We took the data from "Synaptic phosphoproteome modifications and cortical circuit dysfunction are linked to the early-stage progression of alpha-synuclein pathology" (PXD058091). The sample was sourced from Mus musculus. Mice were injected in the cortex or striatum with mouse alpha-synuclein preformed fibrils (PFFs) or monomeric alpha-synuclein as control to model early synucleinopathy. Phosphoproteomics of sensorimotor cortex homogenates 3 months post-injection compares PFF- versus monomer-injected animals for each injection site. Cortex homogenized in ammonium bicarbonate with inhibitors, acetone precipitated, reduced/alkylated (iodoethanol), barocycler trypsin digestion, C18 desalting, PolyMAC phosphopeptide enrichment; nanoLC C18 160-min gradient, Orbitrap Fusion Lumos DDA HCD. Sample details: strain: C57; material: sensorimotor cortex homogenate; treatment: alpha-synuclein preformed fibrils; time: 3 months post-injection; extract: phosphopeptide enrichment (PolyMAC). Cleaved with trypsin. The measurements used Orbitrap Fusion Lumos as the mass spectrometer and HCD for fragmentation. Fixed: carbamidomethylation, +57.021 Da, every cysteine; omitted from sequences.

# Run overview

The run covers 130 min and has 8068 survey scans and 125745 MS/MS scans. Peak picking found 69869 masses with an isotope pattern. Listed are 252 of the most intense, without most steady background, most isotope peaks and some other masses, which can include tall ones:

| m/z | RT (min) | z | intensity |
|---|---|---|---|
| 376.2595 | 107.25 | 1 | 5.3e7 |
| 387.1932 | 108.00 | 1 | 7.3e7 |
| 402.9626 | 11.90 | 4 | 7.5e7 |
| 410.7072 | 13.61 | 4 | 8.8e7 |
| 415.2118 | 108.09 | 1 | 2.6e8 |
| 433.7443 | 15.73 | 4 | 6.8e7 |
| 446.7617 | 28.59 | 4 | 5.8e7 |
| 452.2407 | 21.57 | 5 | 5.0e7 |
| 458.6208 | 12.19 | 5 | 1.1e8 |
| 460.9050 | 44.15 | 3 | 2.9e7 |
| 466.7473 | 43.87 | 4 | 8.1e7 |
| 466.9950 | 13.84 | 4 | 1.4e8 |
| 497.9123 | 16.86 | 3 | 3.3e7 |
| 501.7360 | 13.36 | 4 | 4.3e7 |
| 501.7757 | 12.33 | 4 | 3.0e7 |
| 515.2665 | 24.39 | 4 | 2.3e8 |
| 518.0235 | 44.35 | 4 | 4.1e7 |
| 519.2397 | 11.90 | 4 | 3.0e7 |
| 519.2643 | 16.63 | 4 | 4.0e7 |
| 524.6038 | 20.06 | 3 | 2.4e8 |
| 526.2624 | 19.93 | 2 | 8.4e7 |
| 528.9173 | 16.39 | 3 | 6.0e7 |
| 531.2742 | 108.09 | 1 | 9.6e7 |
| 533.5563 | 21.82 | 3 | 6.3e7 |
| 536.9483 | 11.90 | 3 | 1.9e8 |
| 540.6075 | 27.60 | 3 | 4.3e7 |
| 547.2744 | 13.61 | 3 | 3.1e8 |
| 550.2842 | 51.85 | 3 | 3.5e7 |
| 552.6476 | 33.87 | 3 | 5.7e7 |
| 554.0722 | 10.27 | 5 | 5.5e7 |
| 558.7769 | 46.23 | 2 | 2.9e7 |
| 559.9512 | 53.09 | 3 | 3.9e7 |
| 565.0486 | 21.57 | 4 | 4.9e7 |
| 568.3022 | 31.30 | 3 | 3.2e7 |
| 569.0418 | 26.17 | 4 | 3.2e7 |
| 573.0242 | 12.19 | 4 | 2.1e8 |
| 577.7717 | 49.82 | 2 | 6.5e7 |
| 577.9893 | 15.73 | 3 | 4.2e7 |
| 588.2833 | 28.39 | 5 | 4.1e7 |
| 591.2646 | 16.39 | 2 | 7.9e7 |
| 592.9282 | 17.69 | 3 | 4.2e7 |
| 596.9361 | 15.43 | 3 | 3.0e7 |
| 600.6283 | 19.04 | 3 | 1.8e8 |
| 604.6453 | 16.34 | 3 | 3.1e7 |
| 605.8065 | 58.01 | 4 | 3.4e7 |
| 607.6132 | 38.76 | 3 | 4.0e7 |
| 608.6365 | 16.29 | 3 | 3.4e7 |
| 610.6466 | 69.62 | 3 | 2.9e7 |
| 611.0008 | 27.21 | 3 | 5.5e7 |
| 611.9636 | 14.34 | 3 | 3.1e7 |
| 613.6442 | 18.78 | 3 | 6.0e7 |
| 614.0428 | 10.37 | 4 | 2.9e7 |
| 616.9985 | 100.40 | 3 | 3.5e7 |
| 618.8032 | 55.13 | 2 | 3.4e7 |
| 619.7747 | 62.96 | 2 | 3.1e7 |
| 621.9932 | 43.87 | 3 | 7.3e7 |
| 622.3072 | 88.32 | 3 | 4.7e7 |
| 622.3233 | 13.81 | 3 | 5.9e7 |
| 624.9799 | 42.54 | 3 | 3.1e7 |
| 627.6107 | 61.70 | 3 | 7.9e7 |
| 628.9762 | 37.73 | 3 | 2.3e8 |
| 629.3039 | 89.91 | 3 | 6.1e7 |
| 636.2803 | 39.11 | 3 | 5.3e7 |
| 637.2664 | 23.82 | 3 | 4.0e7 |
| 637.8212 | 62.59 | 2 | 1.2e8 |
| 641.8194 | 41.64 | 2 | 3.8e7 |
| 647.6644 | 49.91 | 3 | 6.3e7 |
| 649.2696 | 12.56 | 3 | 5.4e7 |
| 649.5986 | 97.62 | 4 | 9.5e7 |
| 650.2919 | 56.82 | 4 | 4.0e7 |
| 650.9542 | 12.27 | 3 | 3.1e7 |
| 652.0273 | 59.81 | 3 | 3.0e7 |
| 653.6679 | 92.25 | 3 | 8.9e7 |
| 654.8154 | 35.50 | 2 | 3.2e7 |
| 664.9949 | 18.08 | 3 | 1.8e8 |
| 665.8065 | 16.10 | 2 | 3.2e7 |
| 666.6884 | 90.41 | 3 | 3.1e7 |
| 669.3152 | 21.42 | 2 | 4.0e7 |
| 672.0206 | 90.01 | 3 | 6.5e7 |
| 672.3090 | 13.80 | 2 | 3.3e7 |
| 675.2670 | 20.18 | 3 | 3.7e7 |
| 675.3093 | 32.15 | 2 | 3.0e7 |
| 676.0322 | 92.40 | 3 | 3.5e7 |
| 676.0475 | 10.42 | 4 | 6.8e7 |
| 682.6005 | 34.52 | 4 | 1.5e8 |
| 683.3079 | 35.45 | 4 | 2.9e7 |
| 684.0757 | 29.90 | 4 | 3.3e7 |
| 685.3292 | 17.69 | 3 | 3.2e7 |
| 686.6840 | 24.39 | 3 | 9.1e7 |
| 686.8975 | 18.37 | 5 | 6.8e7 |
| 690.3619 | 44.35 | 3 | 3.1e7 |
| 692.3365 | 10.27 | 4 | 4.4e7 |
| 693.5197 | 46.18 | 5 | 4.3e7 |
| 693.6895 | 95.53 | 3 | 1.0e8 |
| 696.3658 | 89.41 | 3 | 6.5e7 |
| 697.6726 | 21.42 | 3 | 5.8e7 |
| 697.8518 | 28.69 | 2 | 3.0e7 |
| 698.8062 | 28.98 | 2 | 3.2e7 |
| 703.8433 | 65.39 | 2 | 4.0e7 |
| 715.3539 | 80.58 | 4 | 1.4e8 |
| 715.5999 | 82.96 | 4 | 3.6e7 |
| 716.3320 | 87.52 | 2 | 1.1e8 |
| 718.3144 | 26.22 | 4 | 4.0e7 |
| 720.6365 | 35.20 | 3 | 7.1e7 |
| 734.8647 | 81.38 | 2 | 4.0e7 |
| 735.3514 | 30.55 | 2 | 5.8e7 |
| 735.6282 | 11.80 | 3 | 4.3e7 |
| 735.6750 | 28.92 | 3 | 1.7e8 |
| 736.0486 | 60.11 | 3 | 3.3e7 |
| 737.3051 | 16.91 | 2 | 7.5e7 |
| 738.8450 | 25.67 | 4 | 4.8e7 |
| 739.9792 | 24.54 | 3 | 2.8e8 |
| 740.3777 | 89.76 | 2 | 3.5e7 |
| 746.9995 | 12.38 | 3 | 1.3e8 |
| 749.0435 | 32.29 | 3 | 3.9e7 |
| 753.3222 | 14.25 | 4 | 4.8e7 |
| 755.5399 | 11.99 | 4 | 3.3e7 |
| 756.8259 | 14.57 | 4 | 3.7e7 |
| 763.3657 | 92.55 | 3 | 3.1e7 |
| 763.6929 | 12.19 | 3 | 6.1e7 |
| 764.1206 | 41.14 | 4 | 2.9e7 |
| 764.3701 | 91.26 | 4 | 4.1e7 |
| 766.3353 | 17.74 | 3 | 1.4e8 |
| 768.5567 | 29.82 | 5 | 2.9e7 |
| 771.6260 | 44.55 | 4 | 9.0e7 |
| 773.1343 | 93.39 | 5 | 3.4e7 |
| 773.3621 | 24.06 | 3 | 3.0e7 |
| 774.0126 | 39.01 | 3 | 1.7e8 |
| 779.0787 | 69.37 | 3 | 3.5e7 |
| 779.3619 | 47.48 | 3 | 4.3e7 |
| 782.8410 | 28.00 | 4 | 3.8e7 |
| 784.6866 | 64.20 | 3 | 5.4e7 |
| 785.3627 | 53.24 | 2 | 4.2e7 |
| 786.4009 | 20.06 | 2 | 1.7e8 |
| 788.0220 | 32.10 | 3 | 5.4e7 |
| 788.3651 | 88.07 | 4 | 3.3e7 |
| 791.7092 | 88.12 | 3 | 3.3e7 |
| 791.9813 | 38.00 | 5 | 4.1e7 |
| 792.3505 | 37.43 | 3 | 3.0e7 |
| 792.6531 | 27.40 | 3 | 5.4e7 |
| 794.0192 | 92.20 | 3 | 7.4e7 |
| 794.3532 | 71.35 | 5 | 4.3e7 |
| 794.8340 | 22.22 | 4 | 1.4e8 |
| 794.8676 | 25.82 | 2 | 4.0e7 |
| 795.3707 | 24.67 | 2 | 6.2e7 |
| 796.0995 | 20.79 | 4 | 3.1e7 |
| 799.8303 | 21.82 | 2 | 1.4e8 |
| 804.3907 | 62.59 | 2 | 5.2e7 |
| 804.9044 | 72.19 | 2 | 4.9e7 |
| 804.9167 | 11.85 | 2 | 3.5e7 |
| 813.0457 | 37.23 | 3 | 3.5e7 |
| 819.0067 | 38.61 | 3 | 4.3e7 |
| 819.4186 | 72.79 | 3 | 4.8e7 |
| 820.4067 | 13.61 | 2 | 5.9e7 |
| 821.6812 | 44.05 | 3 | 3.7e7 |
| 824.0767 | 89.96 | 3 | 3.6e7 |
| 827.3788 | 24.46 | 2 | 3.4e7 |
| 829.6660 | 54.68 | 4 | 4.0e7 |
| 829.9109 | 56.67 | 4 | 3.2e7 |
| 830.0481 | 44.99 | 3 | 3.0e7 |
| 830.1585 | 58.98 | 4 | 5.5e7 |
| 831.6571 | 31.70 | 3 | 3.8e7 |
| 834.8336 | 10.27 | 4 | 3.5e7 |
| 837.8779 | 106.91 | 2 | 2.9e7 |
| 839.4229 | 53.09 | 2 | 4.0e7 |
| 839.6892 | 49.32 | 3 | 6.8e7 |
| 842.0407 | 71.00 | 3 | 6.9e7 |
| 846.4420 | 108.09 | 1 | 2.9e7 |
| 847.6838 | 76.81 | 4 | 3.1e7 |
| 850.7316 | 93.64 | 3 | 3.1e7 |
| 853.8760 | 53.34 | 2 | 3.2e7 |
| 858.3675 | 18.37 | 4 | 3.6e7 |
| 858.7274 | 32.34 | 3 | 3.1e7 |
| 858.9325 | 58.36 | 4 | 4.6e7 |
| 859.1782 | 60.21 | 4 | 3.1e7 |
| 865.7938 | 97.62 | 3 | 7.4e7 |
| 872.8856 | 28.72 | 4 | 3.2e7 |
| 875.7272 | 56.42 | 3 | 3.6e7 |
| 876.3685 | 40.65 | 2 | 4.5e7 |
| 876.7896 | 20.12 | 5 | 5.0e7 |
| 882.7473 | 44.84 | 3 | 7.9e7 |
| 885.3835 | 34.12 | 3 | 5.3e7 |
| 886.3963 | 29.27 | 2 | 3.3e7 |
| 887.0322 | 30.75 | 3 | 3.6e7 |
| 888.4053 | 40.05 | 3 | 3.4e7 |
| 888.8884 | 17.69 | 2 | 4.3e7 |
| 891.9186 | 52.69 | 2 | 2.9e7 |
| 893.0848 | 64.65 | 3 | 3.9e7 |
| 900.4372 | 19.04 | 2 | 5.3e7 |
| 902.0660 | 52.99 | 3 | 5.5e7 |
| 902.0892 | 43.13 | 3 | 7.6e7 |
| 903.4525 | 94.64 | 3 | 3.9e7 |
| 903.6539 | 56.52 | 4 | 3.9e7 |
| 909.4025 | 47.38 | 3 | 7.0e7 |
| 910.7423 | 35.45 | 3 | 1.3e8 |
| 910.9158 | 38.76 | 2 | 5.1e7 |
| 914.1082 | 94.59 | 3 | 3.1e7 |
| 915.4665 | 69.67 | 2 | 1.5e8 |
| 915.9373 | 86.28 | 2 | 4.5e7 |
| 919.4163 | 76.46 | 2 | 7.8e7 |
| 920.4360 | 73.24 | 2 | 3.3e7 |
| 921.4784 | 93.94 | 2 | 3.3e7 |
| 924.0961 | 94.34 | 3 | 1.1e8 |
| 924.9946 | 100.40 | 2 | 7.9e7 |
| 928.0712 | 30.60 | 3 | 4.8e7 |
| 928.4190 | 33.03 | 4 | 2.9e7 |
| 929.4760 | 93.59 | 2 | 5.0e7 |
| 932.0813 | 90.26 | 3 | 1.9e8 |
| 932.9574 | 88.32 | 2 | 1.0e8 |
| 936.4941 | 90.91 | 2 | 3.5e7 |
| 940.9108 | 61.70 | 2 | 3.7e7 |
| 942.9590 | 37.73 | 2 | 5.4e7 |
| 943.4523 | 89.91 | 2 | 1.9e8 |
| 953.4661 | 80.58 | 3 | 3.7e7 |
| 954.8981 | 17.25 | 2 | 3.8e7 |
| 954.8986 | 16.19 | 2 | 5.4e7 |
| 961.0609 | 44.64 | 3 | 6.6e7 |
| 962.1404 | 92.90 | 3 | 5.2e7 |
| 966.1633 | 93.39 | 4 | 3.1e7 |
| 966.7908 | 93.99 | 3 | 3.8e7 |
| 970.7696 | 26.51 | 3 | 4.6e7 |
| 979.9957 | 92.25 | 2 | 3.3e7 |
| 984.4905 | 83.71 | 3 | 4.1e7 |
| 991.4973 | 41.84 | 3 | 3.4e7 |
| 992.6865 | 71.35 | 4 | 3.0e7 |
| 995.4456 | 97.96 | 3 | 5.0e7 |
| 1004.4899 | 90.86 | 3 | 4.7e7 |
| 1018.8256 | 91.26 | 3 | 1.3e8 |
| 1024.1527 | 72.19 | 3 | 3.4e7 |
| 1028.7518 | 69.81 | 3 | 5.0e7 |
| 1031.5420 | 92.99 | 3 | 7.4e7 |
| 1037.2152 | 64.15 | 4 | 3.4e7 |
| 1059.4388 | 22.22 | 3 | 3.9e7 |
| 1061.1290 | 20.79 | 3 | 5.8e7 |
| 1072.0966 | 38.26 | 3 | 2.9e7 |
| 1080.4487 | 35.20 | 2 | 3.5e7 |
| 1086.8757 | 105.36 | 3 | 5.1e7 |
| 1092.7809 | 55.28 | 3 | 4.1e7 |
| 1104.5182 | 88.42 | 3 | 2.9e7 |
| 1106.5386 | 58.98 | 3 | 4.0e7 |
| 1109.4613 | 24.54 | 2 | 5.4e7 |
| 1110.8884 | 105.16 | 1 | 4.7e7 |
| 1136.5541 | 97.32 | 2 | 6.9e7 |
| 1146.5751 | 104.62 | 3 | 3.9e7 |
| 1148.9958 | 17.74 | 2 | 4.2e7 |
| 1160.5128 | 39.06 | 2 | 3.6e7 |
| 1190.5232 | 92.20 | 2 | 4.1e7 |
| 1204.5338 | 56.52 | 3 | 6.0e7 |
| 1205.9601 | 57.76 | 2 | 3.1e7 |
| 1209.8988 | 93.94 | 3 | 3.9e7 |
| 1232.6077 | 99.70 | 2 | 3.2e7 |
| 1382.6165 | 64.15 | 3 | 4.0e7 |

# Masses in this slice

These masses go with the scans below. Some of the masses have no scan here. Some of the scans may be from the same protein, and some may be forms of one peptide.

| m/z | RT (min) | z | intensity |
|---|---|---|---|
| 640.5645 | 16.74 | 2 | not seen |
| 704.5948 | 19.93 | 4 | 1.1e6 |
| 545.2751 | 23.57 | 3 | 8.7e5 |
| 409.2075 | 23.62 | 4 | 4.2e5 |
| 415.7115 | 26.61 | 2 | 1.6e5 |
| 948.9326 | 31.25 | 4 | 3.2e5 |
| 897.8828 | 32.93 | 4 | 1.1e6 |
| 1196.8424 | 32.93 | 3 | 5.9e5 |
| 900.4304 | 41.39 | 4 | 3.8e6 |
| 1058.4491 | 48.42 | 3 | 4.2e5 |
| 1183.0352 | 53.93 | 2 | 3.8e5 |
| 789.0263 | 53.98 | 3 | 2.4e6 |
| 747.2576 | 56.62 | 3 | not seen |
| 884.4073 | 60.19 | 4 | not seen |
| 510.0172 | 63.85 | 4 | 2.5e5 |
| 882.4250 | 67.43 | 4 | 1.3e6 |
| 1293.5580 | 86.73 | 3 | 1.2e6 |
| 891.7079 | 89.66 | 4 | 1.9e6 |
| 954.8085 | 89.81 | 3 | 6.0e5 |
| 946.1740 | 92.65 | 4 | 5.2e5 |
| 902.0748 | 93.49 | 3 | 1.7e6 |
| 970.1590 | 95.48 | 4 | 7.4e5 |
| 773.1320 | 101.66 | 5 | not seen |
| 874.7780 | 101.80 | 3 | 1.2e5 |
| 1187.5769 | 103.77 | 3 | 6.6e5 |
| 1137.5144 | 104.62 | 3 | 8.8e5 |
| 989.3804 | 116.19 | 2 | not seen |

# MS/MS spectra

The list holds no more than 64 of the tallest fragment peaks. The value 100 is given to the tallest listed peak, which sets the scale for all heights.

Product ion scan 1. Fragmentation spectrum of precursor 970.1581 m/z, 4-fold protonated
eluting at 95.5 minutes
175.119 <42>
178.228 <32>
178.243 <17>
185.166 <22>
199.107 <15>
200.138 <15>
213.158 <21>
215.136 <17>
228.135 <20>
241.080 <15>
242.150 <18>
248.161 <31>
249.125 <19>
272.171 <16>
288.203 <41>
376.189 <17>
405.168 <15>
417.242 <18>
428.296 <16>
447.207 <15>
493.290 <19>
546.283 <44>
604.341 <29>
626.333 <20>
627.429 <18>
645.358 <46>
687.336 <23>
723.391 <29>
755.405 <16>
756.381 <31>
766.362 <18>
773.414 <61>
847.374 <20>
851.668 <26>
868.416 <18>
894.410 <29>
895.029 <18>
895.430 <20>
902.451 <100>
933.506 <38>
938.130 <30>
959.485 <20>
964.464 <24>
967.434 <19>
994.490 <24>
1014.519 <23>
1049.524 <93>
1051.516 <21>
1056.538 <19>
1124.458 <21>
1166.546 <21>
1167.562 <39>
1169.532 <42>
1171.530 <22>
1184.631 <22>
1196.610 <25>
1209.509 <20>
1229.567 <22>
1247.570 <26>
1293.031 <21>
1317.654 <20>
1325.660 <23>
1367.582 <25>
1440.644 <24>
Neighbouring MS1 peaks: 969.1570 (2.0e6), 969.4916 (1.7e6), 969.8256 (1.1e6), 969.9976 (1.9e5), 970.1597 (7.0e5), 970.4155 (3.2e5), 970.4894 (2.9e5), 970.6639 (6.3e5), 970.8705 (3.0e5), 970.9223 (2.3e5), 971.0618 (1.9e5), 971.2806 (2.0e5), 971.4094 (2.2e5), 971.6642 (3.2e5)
Explained peaks: 175.119 is y1; 288.203 is y2; 417.242 is y3; 546.283 is y4; 645.358 is y5; 755.405 is y6-H2O; 756.381 is y6-NH3; 773.414 is y6; 851.668 is b21+++; 902.451 is y7; 1049.524 is y8; 1196.610 is y9; 1247.570 is y19++; 1325.660 is y10; 1440.644 is y11
Shortlist:
* SAKDS(+79.97)DDEEEVVHVDRDHFM(+15.99)DEFFEQVEEIR 45%
* S(+79.97)AKDSDDEEEVVHVDRDHFM(+15.99)DEFFEQVEEIR 45%
Positional isomers that this scan does not fully resolve.

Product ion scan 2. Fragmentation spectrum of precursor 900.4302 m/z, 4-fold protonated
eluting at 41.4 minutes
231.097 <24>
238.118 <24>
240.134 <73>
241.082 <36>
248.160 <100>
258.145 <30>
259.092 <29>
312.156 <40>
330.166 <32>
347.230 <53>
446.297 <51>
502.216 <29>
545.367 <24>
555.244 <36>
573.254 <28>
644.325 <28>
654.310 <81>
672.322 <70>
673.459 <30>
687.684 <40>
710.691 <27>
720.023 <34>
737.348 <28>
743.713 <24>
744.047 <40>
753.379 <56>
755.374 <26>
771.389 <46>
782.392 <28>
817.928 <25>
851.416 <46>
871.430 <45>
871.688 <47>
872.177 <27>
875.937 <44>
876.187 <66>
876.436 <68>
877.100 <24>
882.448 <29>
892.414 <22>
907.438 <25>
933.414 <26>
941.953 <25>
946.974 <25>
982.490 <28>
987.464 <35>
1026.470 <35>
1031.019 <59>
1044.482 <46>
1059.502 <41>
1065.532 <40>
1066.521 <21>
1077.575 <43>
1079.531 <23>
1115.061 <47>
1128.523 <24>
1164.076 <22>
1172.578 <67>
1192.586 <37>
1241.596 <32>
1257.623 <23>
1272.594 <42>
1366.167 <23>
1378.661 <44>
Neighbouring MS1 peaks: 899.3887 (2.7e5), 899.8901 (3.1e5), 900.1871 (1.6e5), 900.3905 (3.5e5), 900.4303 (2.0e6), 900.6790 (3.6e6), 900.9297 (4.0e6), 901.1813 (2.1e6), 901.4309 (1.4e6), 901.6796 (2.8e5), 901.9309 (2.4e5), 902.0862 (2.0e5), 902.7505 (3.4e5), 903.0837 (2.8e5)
Explained peaks: none made
Shortlist: no peptide assigned

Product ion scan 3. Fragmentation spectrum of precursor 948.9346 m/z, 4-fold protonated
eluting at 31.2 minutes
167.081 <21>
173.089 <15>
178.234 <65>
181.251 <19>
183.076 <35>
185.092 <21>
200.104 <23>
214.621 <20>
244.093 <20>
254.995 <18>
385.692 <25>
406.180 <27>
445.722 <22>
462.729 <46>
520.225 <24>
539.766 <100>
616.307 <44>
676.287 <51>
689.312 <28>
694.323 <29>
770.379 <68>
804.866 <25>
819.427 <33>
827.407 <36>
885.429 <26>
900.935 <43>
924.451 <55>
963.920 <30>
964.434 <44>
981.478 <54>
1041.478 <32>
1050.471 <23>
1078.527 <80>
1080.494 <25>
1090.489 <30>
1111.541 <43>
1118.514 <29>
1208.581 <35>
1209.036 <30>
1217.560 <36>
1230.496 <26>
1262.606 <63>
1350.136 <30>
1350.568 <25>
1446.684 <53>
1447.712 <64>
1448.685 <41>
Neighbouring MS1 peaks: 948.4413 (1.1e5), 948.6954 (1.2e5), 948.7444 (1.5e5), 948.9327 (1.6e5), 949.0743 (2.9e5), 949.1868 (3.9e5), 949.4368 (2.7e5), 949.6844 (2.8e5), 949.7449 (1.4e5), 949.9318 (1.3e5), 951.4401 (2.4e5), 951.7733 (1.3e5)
Explained peaks: 167.081 is internal PS-H2O; 185.092 is internal PS; 214.621 is b3++; 385.692 is y8++; 406.180 is internal HGNP; 462.729 is y10++; 520.225 is internal PGGHGN; 539.766 is y12++; 616.307 is y6; 770.379 is y8; 827.407 is y9; 924.451 is y10; 964.434 is y11-NH3; 981.478 is y11; 1078.527 is y12; 1208.581 is y27++; 1262.606 is y14; 1446.684 is y16
Shortlist:
* RRDSDMAS(+79.97)HIQQPGGHGNPGPAPSPSPGPGPGPGASER 40%
* RRDSDMASHIQQPGGHGNPGPAPS(+79.97)PSPGPGPGPGASER 25%
* RRDS(+79.97)DMASHIQQPGGHGNPGPAPSPSPGPGPGPGASER 20%
* something else 15%
Positional isomers that this scan does not fully resolve.

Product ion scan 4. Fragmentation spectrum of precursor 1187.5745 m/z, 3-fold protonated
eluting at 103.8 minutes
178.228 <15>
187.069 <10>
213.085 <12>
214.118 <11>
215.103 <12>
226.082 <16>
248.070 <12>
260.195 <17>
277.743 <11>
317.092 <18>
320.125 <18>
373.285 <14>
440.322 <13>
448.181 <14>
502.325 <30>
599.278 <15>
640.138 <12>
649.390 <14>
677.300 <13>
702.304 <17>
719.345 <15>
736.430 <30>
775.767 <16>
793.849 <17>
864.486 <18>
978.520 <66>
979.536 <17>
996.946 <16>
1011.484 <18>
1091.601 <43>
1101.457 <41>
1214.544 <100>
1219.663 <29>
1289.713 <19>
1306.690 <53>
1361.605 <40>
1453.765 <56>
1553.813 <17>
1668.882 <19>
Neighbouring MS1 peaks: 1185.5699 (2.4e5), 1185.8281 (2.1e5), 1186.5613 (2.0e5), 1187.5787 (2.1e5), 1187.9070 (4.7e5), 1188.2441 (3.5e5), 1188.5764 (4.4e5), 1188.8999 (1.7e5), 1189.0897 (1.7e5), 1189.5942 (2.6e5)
Explained peaks: 215.103 is internal VD; 248.070 is internal SC; 260.195 is y2; 320.125 is b3; 373.285 is y3; 448.181 is b4; 502.325 is y4; 649.390 is y5; 677.300 is b6; 736.430 is y6; 864.486 is y7; 978.520 is y8; 1091.601 is y9; 1101.457 is b10; 1214.544 is b11; 1219.663 is y10; 1306.690 is y11; 1361.605 is b12; 1453.765 is y12
Shortlist:
* DGFQQTSEHALFSCSVVDVFSQLNQSFEIIK 99%

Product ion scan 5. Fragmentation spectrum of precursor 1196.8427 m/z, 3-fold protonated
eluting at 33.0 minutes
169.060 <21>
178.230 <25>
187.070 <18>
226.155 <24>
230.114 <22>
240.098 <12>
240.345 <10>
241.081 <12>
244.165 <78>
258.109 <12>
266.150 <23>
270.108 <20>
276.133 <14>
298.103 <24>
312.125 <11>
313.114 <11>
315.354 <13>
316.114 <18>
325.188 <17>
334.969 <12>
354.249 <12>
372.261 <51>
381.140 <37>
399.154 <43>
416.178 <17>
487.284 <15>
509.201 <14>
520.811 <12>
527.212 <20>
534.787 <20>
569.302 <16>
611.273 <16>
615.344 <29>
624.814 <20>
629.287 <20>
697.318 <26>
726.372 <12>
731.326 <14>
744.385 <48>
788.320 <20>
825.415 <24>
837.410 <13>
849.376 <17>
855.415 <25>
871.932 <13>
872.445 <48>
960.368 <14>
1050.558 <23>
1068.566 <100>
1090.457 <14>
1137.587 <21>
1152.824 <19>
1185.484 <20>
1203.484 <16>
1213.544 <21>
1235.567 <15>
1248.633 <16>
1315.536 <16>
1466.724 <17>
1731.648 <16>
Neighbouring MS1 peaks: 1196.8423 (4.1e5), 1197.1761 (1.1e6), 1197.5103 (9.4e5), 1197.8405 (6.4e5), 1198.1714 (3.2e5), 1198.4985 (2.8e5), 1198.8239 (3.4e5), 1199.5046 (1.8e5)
Explained peaks: 169.060 is b2-H2O; 187.070 is b2; 226.155 is y2-H2O; 230.114 is internal TQ; 240.098 is internal QE-H2O; 244.165 is y2; 258.109 is internal QE; 276.133 is internal FQ; 298.103 is b3-H2O; 316.114 is b3; 325.188 is internal PVQ; 354.249 is y3-H2O; 372.261 is y3; 399.154 is b4-H2O; 416.178 is internal GETQ; 487.284 is y4; 527.212 is b5-H2O; 534.787 is y9++; 569.302 is y10-H3PO4++; 615.344 is y5; 697.318 is internal PVQEQD; 726.372 is y6-H2O; 744.385 is y6; 855.415 is y7-NH3; 872.445 is y7; 1050.558 is y9-H2O; 1068.566 is y9; 1137.587 is y10-H3PO4; 1185.484 is b11-H2O; 1203.484 is b11; 1235.567 is y10; 1466.724 is y13-H3PO4
Shortlist:
* EGETQSGTFEHESQSDFQNSQS(+79.97)PVQEQDKPK 90%

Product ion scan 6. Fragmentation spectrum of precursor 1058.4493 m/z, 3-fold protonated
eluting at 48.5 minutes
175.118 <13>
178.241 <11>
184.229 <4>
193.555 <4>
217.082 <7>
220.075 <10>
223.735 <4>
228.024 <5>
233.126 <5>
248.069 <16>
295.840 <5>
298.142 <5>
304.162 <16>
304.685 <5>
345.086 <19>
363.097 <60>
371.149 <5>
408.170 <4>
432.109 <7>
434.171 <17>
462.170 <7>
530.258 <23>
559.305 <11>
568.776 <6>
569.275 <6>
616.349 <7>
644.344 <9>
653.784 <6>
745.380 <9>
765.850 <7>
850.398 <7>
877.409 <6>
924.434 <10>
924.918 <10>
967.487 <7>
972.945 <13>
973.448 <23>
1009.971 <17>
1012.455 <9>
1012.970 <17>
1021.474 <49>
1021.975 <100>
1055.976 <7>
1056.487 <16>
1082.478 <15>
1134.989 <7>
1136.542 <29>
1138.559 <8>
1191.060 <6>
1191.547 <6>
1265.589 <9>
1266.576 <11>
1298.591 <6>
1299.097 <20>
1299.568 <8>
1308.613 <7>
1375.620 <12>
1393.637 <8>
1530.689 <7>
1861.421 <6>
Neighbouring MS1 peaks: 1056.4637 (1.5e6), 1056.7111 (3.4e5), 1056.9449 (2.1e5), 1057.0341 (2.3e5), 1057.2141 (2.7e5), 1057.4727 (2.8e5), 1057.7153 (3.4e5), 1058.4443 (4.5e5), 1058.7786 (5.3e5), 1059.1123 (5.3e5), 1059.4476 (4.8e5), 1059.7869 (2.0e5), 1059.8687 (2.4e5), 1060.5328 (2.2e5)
Explained peaks: 175.118 is y1; 217.082 is internal SE; 220.075 is a2; 248.069 is b2; 304.162 is y2; 345.086 is b3-H2O; 363.097 is b3; 434.171 is a4; 462.170 is b4; 530.258 is y4; 568.776 is y9++; 569.275 is y9++ isotope; 745.380 is y6; 765.850 is y12++; 924.434 is y15++; 972.945 is y16++; 973.448 is y16++ isotope; 1012.455 is y17-H2O++; 1012.970 is y17-NH3++; 1021.474 is y17++; 1021.975 is y17++ isotope; 1055.976 is y18-H3PO4++; 1056.487 is y18-H3PO4++ isotope; 1136.542 is y9; 1265.589 is y10; 1375.620 is y11-H2O; 1393.637 is y11; 1530.689 is y12
Shortlist:
* CSDVSELSSS(+79.97)PPGPYHQEPYMSKPEER 85%
* CSDVSELS(+79.97)SSPPGPYHQEPYMSKPEER 5%
Positional isomers that this scan does not fully resolve.

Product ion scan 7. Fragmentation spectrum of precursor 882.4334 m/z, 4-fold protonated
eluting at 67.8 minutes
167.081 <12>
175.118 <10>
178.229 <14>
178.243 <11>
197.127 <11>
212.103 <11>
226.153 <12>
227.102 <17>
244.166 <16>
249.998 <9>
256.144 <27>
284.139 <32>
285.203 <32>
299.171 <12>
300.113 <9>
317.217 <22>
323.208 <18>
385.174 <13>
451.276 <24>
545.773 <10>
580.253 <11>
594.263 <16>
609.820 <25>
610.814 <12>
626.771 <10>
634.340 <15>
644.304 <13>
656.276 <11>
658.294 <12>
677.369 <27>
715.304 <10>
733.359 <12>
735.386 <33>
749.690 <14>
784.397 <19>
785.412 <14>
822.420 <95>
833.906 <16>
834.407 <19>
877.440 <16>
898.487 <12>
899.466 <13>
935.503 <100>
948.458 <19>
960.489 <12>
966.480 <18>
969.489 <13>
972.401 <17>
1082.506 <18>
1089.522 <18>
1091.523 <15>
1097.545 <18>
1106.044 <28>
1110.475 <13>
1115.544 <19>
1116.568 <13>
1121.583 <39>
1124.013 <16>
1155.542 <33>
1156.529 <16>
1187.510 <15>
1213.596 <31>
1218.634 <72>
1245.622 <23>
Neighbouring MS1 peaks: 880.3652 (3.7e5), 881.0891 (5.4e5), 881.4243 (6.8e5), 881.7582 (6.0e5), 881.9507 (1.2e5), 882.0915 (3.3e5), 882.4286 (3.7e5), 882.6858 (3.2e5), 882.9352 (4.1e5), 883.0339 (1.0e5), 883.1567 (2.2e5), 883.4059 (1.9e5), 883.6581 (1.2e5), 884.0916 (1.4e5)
Explained peaks: 226.153 is internal KP; 227.102 is internal PE; 256.144 is internal PW-CO; 284.139 is internal PW; 285.203 is b2; 317.217 is y3; 323.208 is internal PPK; 451.276 is b4-H3PO4; 594.263 is b10++; 609.820 is y11++; 634.340 is y6; 677.369 is b6-H3PO4; 735.386 is y7; 822.420 is y8; 935.503 is y9; 960.489 is b9-H3PO4; 1082.506 is b20-NH3++; 1089.522 is b10-H3PO4; 1106.044 is b21-H3PO4++; 1121.583 is y10; 1187.510 is b10; 1218.634 is y11; 1245.622 is b12-H3PO4
Shortlist:
* RKPS(+79.97)PEPEGEVGPPKIN(+0.98)GETQPWLSTSTEGLK 85%
* something else 15%

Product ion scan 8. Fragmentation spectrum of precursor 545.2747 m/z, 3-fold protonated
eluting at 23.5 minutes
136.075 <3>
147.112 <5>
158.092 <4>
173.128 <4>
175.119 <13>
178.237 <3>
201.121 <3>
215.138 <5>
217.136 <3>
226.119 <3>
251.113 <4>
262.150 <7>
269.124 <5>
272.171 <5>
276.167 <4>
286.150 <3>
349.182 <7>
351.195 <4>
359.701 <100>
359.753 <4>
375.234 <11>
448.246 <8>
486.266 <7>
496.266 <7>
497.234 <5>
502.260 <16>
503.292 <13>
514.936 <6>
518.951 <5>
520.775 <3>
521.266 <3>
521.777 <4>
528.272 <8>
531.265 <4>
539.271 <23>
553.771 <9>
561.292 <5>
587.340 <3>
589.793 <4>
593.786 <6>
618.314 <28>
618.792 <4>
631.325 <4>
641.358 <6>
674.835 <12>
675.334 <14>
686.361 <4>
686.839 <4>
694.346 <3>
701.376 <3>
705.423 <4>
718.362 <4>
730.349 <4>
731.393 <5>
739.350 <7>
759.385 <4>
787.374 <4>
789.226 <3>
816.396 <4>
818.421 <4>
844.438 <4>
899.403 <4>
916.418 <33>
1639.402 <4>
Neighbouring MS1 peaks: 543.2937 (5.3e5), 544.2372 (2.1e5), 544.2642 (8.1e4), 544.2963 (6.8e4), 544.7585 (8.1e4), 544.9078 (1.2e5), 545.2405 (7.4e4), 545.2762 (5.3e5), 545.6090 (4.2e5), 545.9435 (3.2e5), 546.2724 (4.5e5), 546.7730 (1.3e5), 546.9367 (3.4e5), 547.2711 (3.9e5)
Explained peaks: 158.092 is y1-NH3; 175.119 is y1; 262.150 is y2; 269.124 is b2-NH3; 286.150 is b2; 349.182 is y3; 359.701 is y6++; 448.246 is y4; 497.234 is y8++; 502.260 is y12+++; 528.272 is b4; 539.271 is prec-H2O+++; 553.771 is y9++; 593.786 is b9++; 641.358 is b5; 674.835 is y11++; 675.334 is y11++ isotope; 686.839 is b11++; 701.376 is y6-NH3; 730.349 is b12++; 816.396 is y7-NH3; 916.418 is b7
Shortlist:
* ERLELCDNRVSSR 99%

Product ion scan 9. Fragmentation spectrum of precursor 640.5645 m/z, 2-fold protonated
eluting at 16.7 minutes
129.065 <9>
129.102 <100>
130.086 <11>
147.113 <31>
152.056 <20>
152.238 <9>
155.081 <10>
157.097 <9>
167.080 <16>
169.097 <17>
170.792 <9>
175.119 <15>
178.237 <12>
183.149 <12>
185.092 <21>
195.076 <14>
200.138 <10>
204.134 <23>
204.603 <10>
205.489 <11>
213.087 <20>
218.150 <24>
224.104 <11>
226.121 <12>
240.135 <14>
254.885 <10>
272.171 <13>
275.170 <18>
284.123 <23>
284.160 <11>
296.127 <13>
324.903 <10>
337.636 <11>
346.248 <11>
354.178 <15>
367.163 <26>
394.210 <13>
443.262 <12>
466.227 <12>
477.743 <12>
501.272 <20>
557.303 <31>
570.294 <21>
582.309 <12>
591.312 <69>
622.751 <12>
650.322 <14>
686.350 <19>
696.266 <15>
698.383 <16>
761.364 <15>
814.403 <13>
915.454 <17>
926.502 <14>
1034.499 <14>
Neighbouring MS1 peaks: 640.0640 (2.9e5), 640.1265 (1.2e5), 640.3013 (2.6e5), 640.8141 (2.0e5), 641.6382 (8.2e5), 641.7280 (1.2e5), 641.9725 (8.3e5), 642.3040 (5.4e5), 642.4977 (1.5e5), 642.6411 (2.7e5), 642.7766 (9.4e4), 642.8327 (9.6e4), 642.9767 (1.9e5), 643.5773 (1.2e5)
Explained peaks: none made
Shortlist: not identified
A peptide near this m/z would explain some peaks: NEGHEEKPLPPAQSQTQEGGPAAGK [z=4] - 147.113 is y1; 204.134 is y2; 275.170 is y3; 443.262 is y5; 557.303 is y7; 686.350 is y8; 814.403 is y9; 915.454 is y10

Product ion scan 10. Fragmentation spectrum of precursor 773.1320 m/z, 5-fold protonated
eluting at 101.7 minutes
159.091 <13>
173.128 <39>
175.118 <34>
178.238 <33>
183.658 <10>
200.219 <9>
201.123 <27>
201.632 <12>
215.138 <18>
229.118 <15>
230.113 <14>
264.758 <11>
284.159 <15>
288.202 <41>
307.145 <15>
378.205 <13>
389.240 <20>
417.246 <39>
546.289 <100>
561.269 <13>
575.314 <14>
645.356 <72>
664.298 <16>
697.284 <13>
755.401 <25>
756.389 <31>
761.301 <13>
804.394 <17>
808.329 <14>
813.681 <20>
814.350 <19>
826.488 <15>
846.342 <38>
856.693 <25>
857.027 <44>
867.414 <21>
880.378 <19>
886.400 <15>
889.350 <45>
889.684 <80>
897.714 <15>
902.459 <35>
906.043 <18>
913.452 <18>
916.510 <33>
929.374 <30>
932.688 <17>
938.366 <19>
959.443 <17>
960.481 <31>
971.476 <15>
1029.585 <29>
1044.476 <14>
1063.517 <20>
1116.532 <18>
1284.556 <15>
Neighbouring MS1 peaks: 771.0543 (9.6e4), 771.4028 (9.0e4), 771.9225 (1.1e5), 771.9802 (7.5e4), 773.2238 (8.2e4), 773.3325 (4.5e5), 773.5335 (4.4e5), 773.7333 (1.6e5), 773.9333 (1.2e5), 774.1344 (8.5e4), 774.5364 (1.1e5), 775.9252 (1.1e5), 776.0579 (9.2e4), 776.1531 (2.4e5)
Explained peaks: 175.118 is y1; 288.202 is y2; 378.205 is y6-H2O++; 417.246 is y3; 546.289 is y4; 645.356 is y5; 755.401 is y6-H2O; 756.389 is y6-NH3; 761.301 is b13++; 846.342 is b21+++; 889.350 is b22+++; 889.684 is b22+++ isotope; 902.459 is y7; 938.366 is b23+++
Shortlist:
* S(+79.97)AKDSDDEEEVVHVDRDHFMDEFFEQVEEIR 50%
* SAKDS(+79.97)DDEEEVVHVDRDHFMDEFFEQVEEIR 40%
Positional isomers that this scan does not fully resolve.

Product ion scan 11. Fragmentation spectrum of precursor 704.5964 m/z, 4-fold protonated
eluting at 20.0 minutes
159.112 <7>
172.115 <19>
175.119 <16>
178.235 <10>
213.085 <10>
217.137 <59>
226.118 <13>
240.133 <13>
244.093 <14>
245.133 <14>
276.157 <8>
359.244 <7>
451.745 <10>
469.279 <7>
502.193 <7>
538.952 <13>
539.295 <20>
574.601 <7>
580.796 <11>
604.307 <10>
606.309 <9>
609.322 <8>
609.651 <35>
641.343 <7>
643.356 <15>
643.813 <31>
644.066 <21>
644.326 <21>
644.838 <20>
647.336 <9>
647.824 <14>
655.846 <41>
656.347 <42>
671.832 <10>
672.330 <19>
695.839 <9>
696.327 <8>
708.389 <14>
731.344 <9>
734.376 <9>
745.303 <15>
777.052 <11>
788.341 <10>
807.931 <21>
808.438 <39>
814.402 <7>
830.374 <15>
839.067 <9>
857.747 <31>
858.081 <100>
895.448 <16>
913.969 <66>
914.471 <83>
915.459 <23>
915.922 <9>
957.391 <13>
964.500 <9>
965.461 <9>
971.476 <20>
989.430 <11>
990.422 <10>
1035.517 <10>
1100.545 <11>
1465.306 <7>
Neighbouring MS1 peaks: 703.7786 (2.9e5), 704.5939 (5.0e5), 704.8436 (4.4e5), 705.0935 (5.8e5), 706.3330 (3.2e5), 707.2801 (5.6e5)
Explained peaks: none made
Shortlist: no confident match

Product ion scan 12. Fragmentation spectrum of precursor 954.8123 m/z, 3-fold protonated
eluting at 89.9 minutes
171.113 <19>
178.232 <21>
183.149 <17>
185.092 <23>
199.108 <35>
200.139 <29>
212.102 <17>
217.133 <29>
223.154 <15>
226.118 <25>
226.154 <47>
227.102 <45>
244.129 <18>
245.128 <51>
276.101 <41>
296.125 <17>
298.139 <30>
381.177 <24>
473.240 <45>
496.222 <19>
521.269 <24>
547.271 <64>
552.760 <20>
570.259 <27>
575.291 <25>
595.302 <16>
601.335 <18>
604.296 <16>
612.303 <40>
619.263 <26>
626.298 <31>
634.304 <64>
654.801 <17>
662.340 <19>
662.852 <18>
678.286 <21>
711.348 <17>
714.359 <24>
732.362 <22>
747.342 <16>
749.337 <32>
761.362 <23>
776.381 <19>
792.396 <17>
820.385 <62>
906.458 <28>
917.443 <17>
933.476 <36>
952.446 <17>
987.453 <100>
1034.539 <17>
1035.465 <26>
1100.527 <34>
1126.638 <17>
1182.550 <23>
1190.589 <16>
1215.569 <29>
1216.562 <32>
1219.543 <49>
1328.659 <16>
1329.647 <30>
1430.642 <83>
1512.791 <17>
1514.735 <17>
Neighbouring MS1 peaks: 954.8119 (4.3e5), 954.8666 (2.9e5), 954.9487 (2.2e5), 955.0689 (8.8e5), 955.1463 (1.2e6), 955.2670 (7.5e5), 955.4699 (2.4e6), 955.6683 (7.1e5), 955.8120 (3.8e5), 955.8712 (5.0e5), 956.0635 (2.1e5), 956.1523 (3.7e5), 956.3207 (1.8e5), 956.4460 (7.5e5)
Explained peaks: 183.149 is a2; 381.177 is y6++; 552.760 is b9++; 575.291 is y4; 626.298 is b10++; 711.348 is b12++; 761.362 is y6; 987.453 is y8; 1100.527 is y9; 1215.569 is y10; 1216.562 is y10 isotope; 1328.659 is y11; 1512.791 is y13
Shortlist:
* LPLTRS(+79.97)QNNFVAILDLPEGEHQYK 55%
* LPLT(+79.97)RSQNNFVAILDLPEGEHQYK 35%
Positional isomers that this scan does not fully resolve.

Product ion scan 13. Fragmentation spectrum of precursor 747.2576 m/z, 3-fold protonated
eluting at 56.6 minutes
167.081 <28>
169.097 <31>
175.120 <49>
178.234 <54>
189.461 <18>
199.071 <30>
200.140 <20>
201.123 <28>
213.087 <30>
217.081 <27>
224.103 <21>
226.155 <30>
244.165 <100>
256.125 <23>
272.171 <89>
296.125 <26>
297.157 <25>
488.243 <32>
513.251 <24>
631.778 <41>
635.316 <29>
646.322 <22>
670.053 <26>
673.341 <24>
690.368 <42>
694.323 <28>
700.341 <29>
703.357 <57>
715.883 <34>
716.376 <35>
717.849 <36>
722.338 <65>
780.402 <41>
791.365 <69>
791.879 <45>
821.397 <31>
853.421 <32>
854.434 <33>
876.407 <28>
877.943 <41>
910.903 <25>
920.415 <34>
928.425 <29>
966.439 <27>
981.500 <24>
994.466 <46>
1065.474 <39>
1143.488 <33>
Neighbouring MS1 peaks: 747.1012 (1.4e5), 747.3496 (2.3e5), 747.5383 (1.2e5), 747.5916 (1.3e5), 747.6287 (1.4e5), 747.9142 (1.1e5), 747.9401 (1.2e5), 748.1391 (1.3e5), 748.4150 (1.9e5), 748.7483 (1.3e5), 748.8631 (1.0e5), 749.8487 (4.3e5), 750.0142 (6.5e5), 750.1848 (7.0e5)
Explained peaks: 175.120 is y1; 199.071 is b2-H2O; 217.081 is b2; 272.171 is y2; 488.243 is y4; 631.778 is y10-H3PO4++; 635.316 is y5
Shortlist:
* ESYS(+79.97)DSMHS(+79.97)YEEFSEPR 30%
* ESYSDS(+79.97)MHS(+79.97)YEEFSEPR 15%
* ESYS(+79.97)DS(+79.97)MHSYEEFSEPR 15%
* ESY(+79.97)SDSMHS(+79.97)YEEFSEPR 5%
* something else 35%
Positional isomers that this scan does not fully resolve.

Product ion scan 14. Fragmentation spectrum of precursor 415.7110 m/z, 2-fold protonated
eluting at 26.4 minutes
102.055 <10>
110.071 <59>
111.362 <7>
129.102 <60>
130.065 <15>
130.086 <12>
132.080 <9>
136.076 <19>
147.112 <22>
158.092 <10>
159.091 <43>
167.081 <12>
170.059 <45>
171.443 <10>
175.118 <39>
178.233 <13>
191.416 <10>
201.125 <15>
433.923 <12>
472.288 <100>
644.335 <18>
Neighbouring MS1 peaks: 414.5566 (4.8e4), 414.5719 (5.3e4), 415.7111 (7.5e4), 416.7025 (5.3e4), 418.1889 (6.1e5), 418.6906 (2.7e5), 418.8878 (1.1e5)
Explained peaks: none made
Shortlist: unknown

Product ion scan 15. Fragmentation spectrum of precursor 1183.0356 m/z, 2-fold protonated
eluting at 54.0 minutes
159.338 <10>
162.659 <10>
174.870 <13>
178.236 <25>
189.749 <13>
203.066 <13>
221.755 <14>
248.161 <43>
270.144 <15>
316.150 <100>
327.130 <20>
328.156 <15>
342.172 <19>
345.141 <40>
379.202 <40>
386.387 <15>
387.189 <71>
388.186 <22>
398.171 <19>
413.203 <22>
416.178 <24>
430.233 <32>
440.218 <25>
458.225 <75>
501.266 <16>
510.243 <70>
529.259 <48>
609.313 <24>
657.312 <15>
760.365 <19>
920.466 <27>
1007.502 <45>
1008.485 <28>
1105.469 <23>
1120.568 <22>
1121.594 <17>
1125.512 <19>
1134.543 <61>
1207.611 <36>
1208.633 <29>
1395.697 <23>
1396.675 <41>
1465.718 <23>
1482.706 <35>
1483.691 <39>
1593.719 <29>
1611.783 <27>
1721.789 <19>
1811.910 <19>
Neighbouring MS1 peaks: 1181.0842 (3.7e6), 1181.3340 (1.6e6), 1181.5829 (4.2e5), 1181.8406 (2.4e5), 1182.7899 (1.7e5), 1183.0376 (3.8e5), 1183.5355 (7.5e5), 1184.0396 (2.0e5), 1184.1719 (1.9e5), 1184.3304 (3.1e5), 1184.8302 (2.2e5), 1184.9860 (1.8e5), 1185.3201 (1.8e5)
Explained peaks: 203.066 is b2; 248.161 is y2; 316.150 is b3; 379.202 is y3; 387.189 is b4; 430.233 is a5; 440.218 is b5-H2O; 458.225 is b5; 501.266 is a6; 510.243 is y4; 529.259 is b6; 609.313 is y5; 657.312 is b7; 920.466 is y8-H3PO4; 1007.502 is y9-H3PO4; 1105.469 is y9; 1120.568 is y10-H3PO4; 1207.611 is y11-H3PO4; 1395.697 is y13-H3PO4; 1482.706 is y14-H3PO4
Shortlist:
* SDIAAAQQSGMSLSNS(+79.97)KVMMTK 95%

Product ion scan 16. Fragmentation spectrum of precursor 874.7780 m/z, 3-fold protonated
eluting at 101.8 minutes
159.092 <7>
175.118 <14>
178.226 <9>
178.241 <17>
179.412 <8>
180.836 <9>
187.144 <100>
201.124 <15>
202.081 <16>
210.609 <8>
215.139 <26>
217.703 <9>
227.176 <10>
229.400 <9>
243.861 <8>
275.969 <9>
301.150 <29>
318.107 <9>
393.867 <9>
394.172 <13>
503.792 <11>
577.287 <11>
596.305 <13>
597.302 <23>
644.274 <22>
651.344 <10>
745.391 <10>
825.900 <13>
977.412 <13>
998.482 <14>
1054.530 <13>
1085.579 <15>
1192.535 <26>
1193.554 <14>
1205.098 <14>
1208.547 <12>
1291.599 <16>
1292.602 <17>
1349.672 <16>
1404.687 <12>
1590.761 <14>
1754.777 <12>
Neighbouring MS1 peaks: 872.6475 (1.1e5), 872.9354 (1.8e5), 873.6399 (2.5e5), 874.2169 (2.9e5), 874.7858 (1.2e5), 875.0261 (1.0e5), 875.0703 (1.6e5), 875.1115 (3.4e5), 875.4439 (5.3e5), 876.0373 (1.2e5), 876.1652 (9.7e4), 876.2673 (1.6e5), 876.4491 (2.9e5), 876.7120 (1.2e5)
Explained peaks: 187.144 is a2; 201.124 is internal IS; 202.081 is internal SN; 215.139 is b2; 227.176 is internal LL; 301.150 is internal SNV; 394.172 is y3; 644.274 is y5; 977.412 is y8; 1054.530 is y18++; 1085.579 is b10-H2O; 1192.535 is y10; 1291.599 is y11; 1292.602 is y11 isotope; 1404.687 is y12; 1590.761 is y14
Shortlist:
* TISNVLLQYADIVSKDFASYCSK 90%

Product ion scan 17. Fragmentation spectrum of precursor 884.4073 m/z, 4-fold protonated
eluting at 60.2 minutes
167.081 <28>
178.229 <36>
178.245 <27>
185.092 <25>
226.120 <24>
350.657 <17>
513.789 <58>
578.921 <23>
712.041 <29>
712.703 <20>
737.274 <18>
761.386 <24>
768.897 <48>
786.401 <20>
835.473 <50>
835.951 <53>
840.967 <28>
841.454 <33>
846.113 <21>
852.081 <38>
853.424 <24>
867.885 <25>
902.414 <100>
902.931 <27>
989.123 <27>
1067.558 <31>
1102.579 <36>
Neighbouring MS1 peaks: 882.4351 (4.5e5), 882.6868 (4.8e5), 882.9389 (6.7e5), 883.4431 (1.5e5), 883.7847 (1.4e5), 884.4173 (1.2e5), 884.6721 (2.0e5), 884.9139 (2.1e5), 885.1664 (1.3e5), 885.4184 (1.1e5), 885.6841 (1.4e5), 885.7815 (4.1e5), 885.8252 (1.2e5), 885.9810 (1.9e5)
Explained peaks: none made
Shortlist: unknown

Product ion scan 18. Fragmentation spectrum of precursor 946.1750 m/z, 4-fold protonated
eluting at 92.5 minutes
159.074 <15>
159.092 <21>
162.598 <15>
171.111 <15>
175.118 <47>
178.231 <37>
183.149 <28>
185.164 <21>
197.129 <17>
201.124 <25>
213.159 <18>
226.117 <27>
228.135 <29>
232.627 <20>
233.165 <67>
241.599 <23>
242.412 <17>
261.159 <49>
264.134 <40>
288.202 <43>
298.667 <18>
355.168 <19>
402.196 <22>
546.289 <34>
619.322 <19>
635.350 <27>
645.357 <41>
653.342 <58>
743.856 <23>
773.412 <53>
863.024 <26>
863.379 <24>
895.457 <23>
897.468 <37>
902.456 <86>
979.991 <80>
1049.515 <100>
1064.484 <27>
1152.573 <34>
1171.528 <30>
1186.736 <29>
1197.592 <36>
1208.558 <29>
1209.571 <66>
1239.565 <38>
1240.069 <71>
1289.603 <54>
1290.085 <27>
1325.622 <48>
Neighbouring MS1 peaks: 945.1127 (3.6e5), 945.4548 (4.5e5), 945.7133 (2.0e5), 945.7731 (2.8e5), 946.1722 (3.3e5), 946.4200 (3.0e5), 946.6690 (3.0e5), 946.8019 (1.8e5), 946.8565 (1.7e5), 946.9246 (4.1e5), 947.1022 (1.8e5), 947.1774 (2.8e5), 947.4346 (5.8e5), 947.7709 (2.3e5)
Explained peaks: 159.074 is b2; 175.118 is y1; 288.202 is y2; 402.196 is b4; 546.289 is y4; 645.357 is y5; 773.412 is y6; 902.456 is y7; 1049.515 is y8; 1208.558 is y29+++; 1239.565 is y19++; 1240.069 is y19++ isotope; 1325.622 is y10
Shortlist:
* SAKDSDDEEEVVHVDRDHFMDEFFEQVEEIR 90%

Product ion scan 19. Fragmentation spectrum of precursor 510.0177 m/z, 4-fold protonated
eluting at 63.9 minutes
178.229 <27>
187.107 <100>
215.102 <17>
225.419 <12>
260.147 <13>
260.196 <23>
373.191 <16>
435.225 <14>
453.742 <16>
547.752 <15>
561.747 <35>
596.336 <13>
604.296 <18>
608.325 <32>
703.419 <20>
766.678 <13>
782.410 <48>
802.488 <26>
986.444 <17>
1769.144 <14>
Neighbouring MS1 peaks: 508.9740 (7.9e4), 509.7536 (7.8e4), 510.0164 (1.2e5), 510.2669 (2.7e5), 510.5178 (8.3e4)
Explained peaks: 187.107 is a2; 215.102 is b2; 260.147 is y4++; 260.196 is y2; 373.191 is internal LCV; 561.747 is b10++; 608.325 is y16+++; 703.419 is y6; 782.410 is y14++; 802.488 is y7
Shortlist:
* DVMKEMGGHHIVALCVLK 90%

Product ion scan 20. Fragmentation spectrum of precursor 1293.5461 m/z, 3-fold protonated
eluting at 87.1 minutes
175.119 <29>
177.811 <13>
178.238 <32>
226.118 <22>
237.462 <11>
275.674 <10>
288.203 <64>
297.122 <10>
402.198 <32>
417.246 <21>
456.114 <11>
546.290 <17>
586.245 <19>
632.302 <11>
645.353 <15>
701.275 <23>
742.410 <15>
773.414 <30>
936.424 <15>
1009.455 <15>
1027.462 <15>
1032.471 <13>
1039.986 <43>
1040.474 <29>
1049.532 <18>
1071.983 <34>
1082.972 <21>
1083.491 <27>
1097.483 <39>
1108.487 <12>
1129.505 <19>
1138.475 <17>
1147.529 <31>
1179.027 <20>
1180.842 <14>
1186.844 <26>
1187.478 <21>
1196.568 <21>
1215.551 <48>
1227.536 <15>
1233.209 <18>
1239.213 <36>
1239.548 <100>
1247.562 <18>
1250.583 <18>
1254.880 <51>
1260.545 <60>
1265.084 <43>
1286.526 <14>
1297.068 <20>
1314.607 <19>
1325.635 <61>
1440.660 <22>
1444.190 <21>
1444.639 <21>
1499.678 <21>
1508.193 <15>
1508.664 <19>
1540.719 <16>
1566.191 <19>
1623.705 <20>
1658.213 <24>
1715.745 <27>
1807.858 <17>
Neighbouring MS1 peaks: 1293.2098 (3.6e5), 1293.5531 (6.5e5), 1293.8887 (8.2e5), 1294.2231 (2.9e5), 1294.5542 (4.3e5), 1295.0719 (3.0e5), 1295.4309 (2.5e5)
Explained peaks: 175.119 is y1; 288.203 is y2; 402.198 is b4; 417.246 is y3; 546.290 is y4; 586.245 is b6-H3PO4; 645.353 is y5; 701.275 is b7-H3PO4; 773.414 is y6; 936.424 is y14++; 1039.986 is y16-CH4SO++; 1049.532 is y8; 1071.983 is y16++; 1129.505 is y17++; 1179.027 is y18++; 1187.478 is b11-H3PO4; 1215.551 is y19-CH4SO++; 1247.562 is y19++; 1260.545 is prec-H3PO4+++; 1286.526 is b12-H3PO4; 1325.635 is y10; 1440.660 is y11
Shortlist:
* SAKDS(+79.97)DDEEEVVHVDRDHFM(+15.99)DEFFEQVEEIR via the M+1 peak 55%
* S(+79.97)AKDSDDEEEVVHVDRDHFM(+15.99)DEFFEQVEEIR via the M+1 peak 40%
Positional isomers that this scan does not fully resolve.

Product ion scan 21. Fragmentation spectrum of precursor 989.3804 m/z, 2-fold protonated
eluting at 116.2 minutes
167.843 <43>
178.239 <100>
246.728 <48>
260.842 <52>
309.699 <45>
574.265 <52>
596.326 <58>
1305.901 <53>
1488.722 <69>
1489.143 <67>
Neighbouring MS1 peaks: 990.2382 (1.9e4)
Explained peaks: 574.265 is y4
Shortlist:
* DGPHGDY(+79.97)QGGEGPGHDFR 45%
* something else 55%

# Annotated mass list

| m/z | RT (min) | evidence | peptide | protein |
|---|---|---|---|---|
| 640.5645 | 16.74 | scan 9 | unlabelled | - |
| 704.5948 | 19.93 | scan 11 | unlabelled | - |
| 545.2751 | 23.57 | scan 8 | ERLELCDNRVSSR | Uqcrh |
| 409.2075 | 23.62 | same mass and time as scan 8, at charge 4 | ERLELCDNRVSSR | Uqcrh |
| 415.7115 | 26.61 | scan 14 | unlabelled | - |
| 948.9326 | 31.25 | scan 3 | RRDSDMAS(+79.97)HIQQPGGHGNPGPAPSPSPGPGPGPGASER (site uncertain) | Slc7a10 |
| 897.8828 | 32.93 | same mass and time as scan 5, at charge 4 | EGETQSGTFEHESQSDFQNSQS(+79.97)PVQEQDKPK | Rbm6 |
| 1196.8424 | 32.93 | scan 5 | EGETQSGTFEHESQSDFQNSQS(+79.97)PVQEQDKPK | Rbm6 |
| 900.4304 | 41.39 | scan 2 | unlabelled | - |
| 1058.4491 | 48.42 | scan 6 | CSDVSELSSS(+79.97)PPGPYHQEPYMSKPEER (site uncertain) | Prkab1 |
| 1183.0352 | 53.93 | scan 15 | SDIAAAQQSGMSLSNS(+79.97)KVMMTK | Septin8 |
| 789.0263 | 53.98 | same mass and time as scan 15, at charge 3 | SDIAAAQQSGMSLSNS(+79.97)KVMMTK | Septin8 |
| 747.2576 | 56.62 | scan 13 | ESYS(+79.97)DSMHS(+79.97)YEEFSEPR (only a guess) | Unc13a, if the peptide is right |
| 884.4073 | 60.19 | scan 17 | unlabelled | - |
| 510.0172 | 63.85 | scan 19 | DVMKEMGGHHIVALCVLK | Hprt1 |
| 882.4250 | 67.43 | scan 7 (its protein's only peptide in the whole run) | RKPS(+79.97)PEPEGEVGPPKIN(+0.98)GETQPWLSTSTEGLK | Irf2bp2 (rests on one peptide) |
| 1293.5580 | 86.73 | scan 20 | SAKDS(+79.97)DDEEEVVHVDRDHFM(+15.99)DEFFEQVEEIR via the M+1 peak (site uncertain) | Stx1b |
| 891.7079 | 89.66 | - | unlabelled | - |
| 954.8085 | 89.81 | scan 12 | LPLTRS(+79.97)QNNFVAILDLPEGEHQYK (site uncertain) | Prkab1 |
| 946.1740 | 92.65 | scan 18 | SAKDSDDEEEVVHVDRDHFMDEFFEQVEEIR | Stx1b |
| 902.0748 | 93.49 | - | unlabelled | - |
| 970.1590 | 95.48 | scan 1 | SAKDS(+79.97)DDEEEVVHVDRDHFM(+15.99)DEFFEQVEEIR (site uncertain) | Stx1b |
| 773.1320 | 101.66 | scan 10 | S(+79.97)AKDSDDEEEVVHVDRDHFMDEFFEQVEEIR (site uncertain) | Stx1b |
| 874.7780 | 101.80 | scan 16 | TISNVLLQYADIVSKDFASYCSK | Unc13a |
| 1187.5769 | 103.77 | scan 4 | DGFQQTSEHALFSCSVVDVFSQLNQSFEIIK | Unc13a |
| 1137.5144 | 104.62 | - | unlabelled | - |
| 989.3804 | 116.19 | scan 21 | DGPHGDY(+79.97)QGGEGPGHDFR (only a guess) | Rbm6, if the peptide is right |

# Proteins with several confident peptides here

- Scans 4 and 16: 2 peptides of Protein unc-13 homolog A (Unc13a, Q4KUS2). These scans cover residues 1183-1213 and 1233-1255 of its 1712 residues. Scan 13 may belong here too.
- Scans 6 and 12: 2 peptides of 5'-AMP-activated protein kinase subunit beta-1 (Prkab1, Q9R078). These scans cover residues 103-126 and 173-199 of its 270 residues.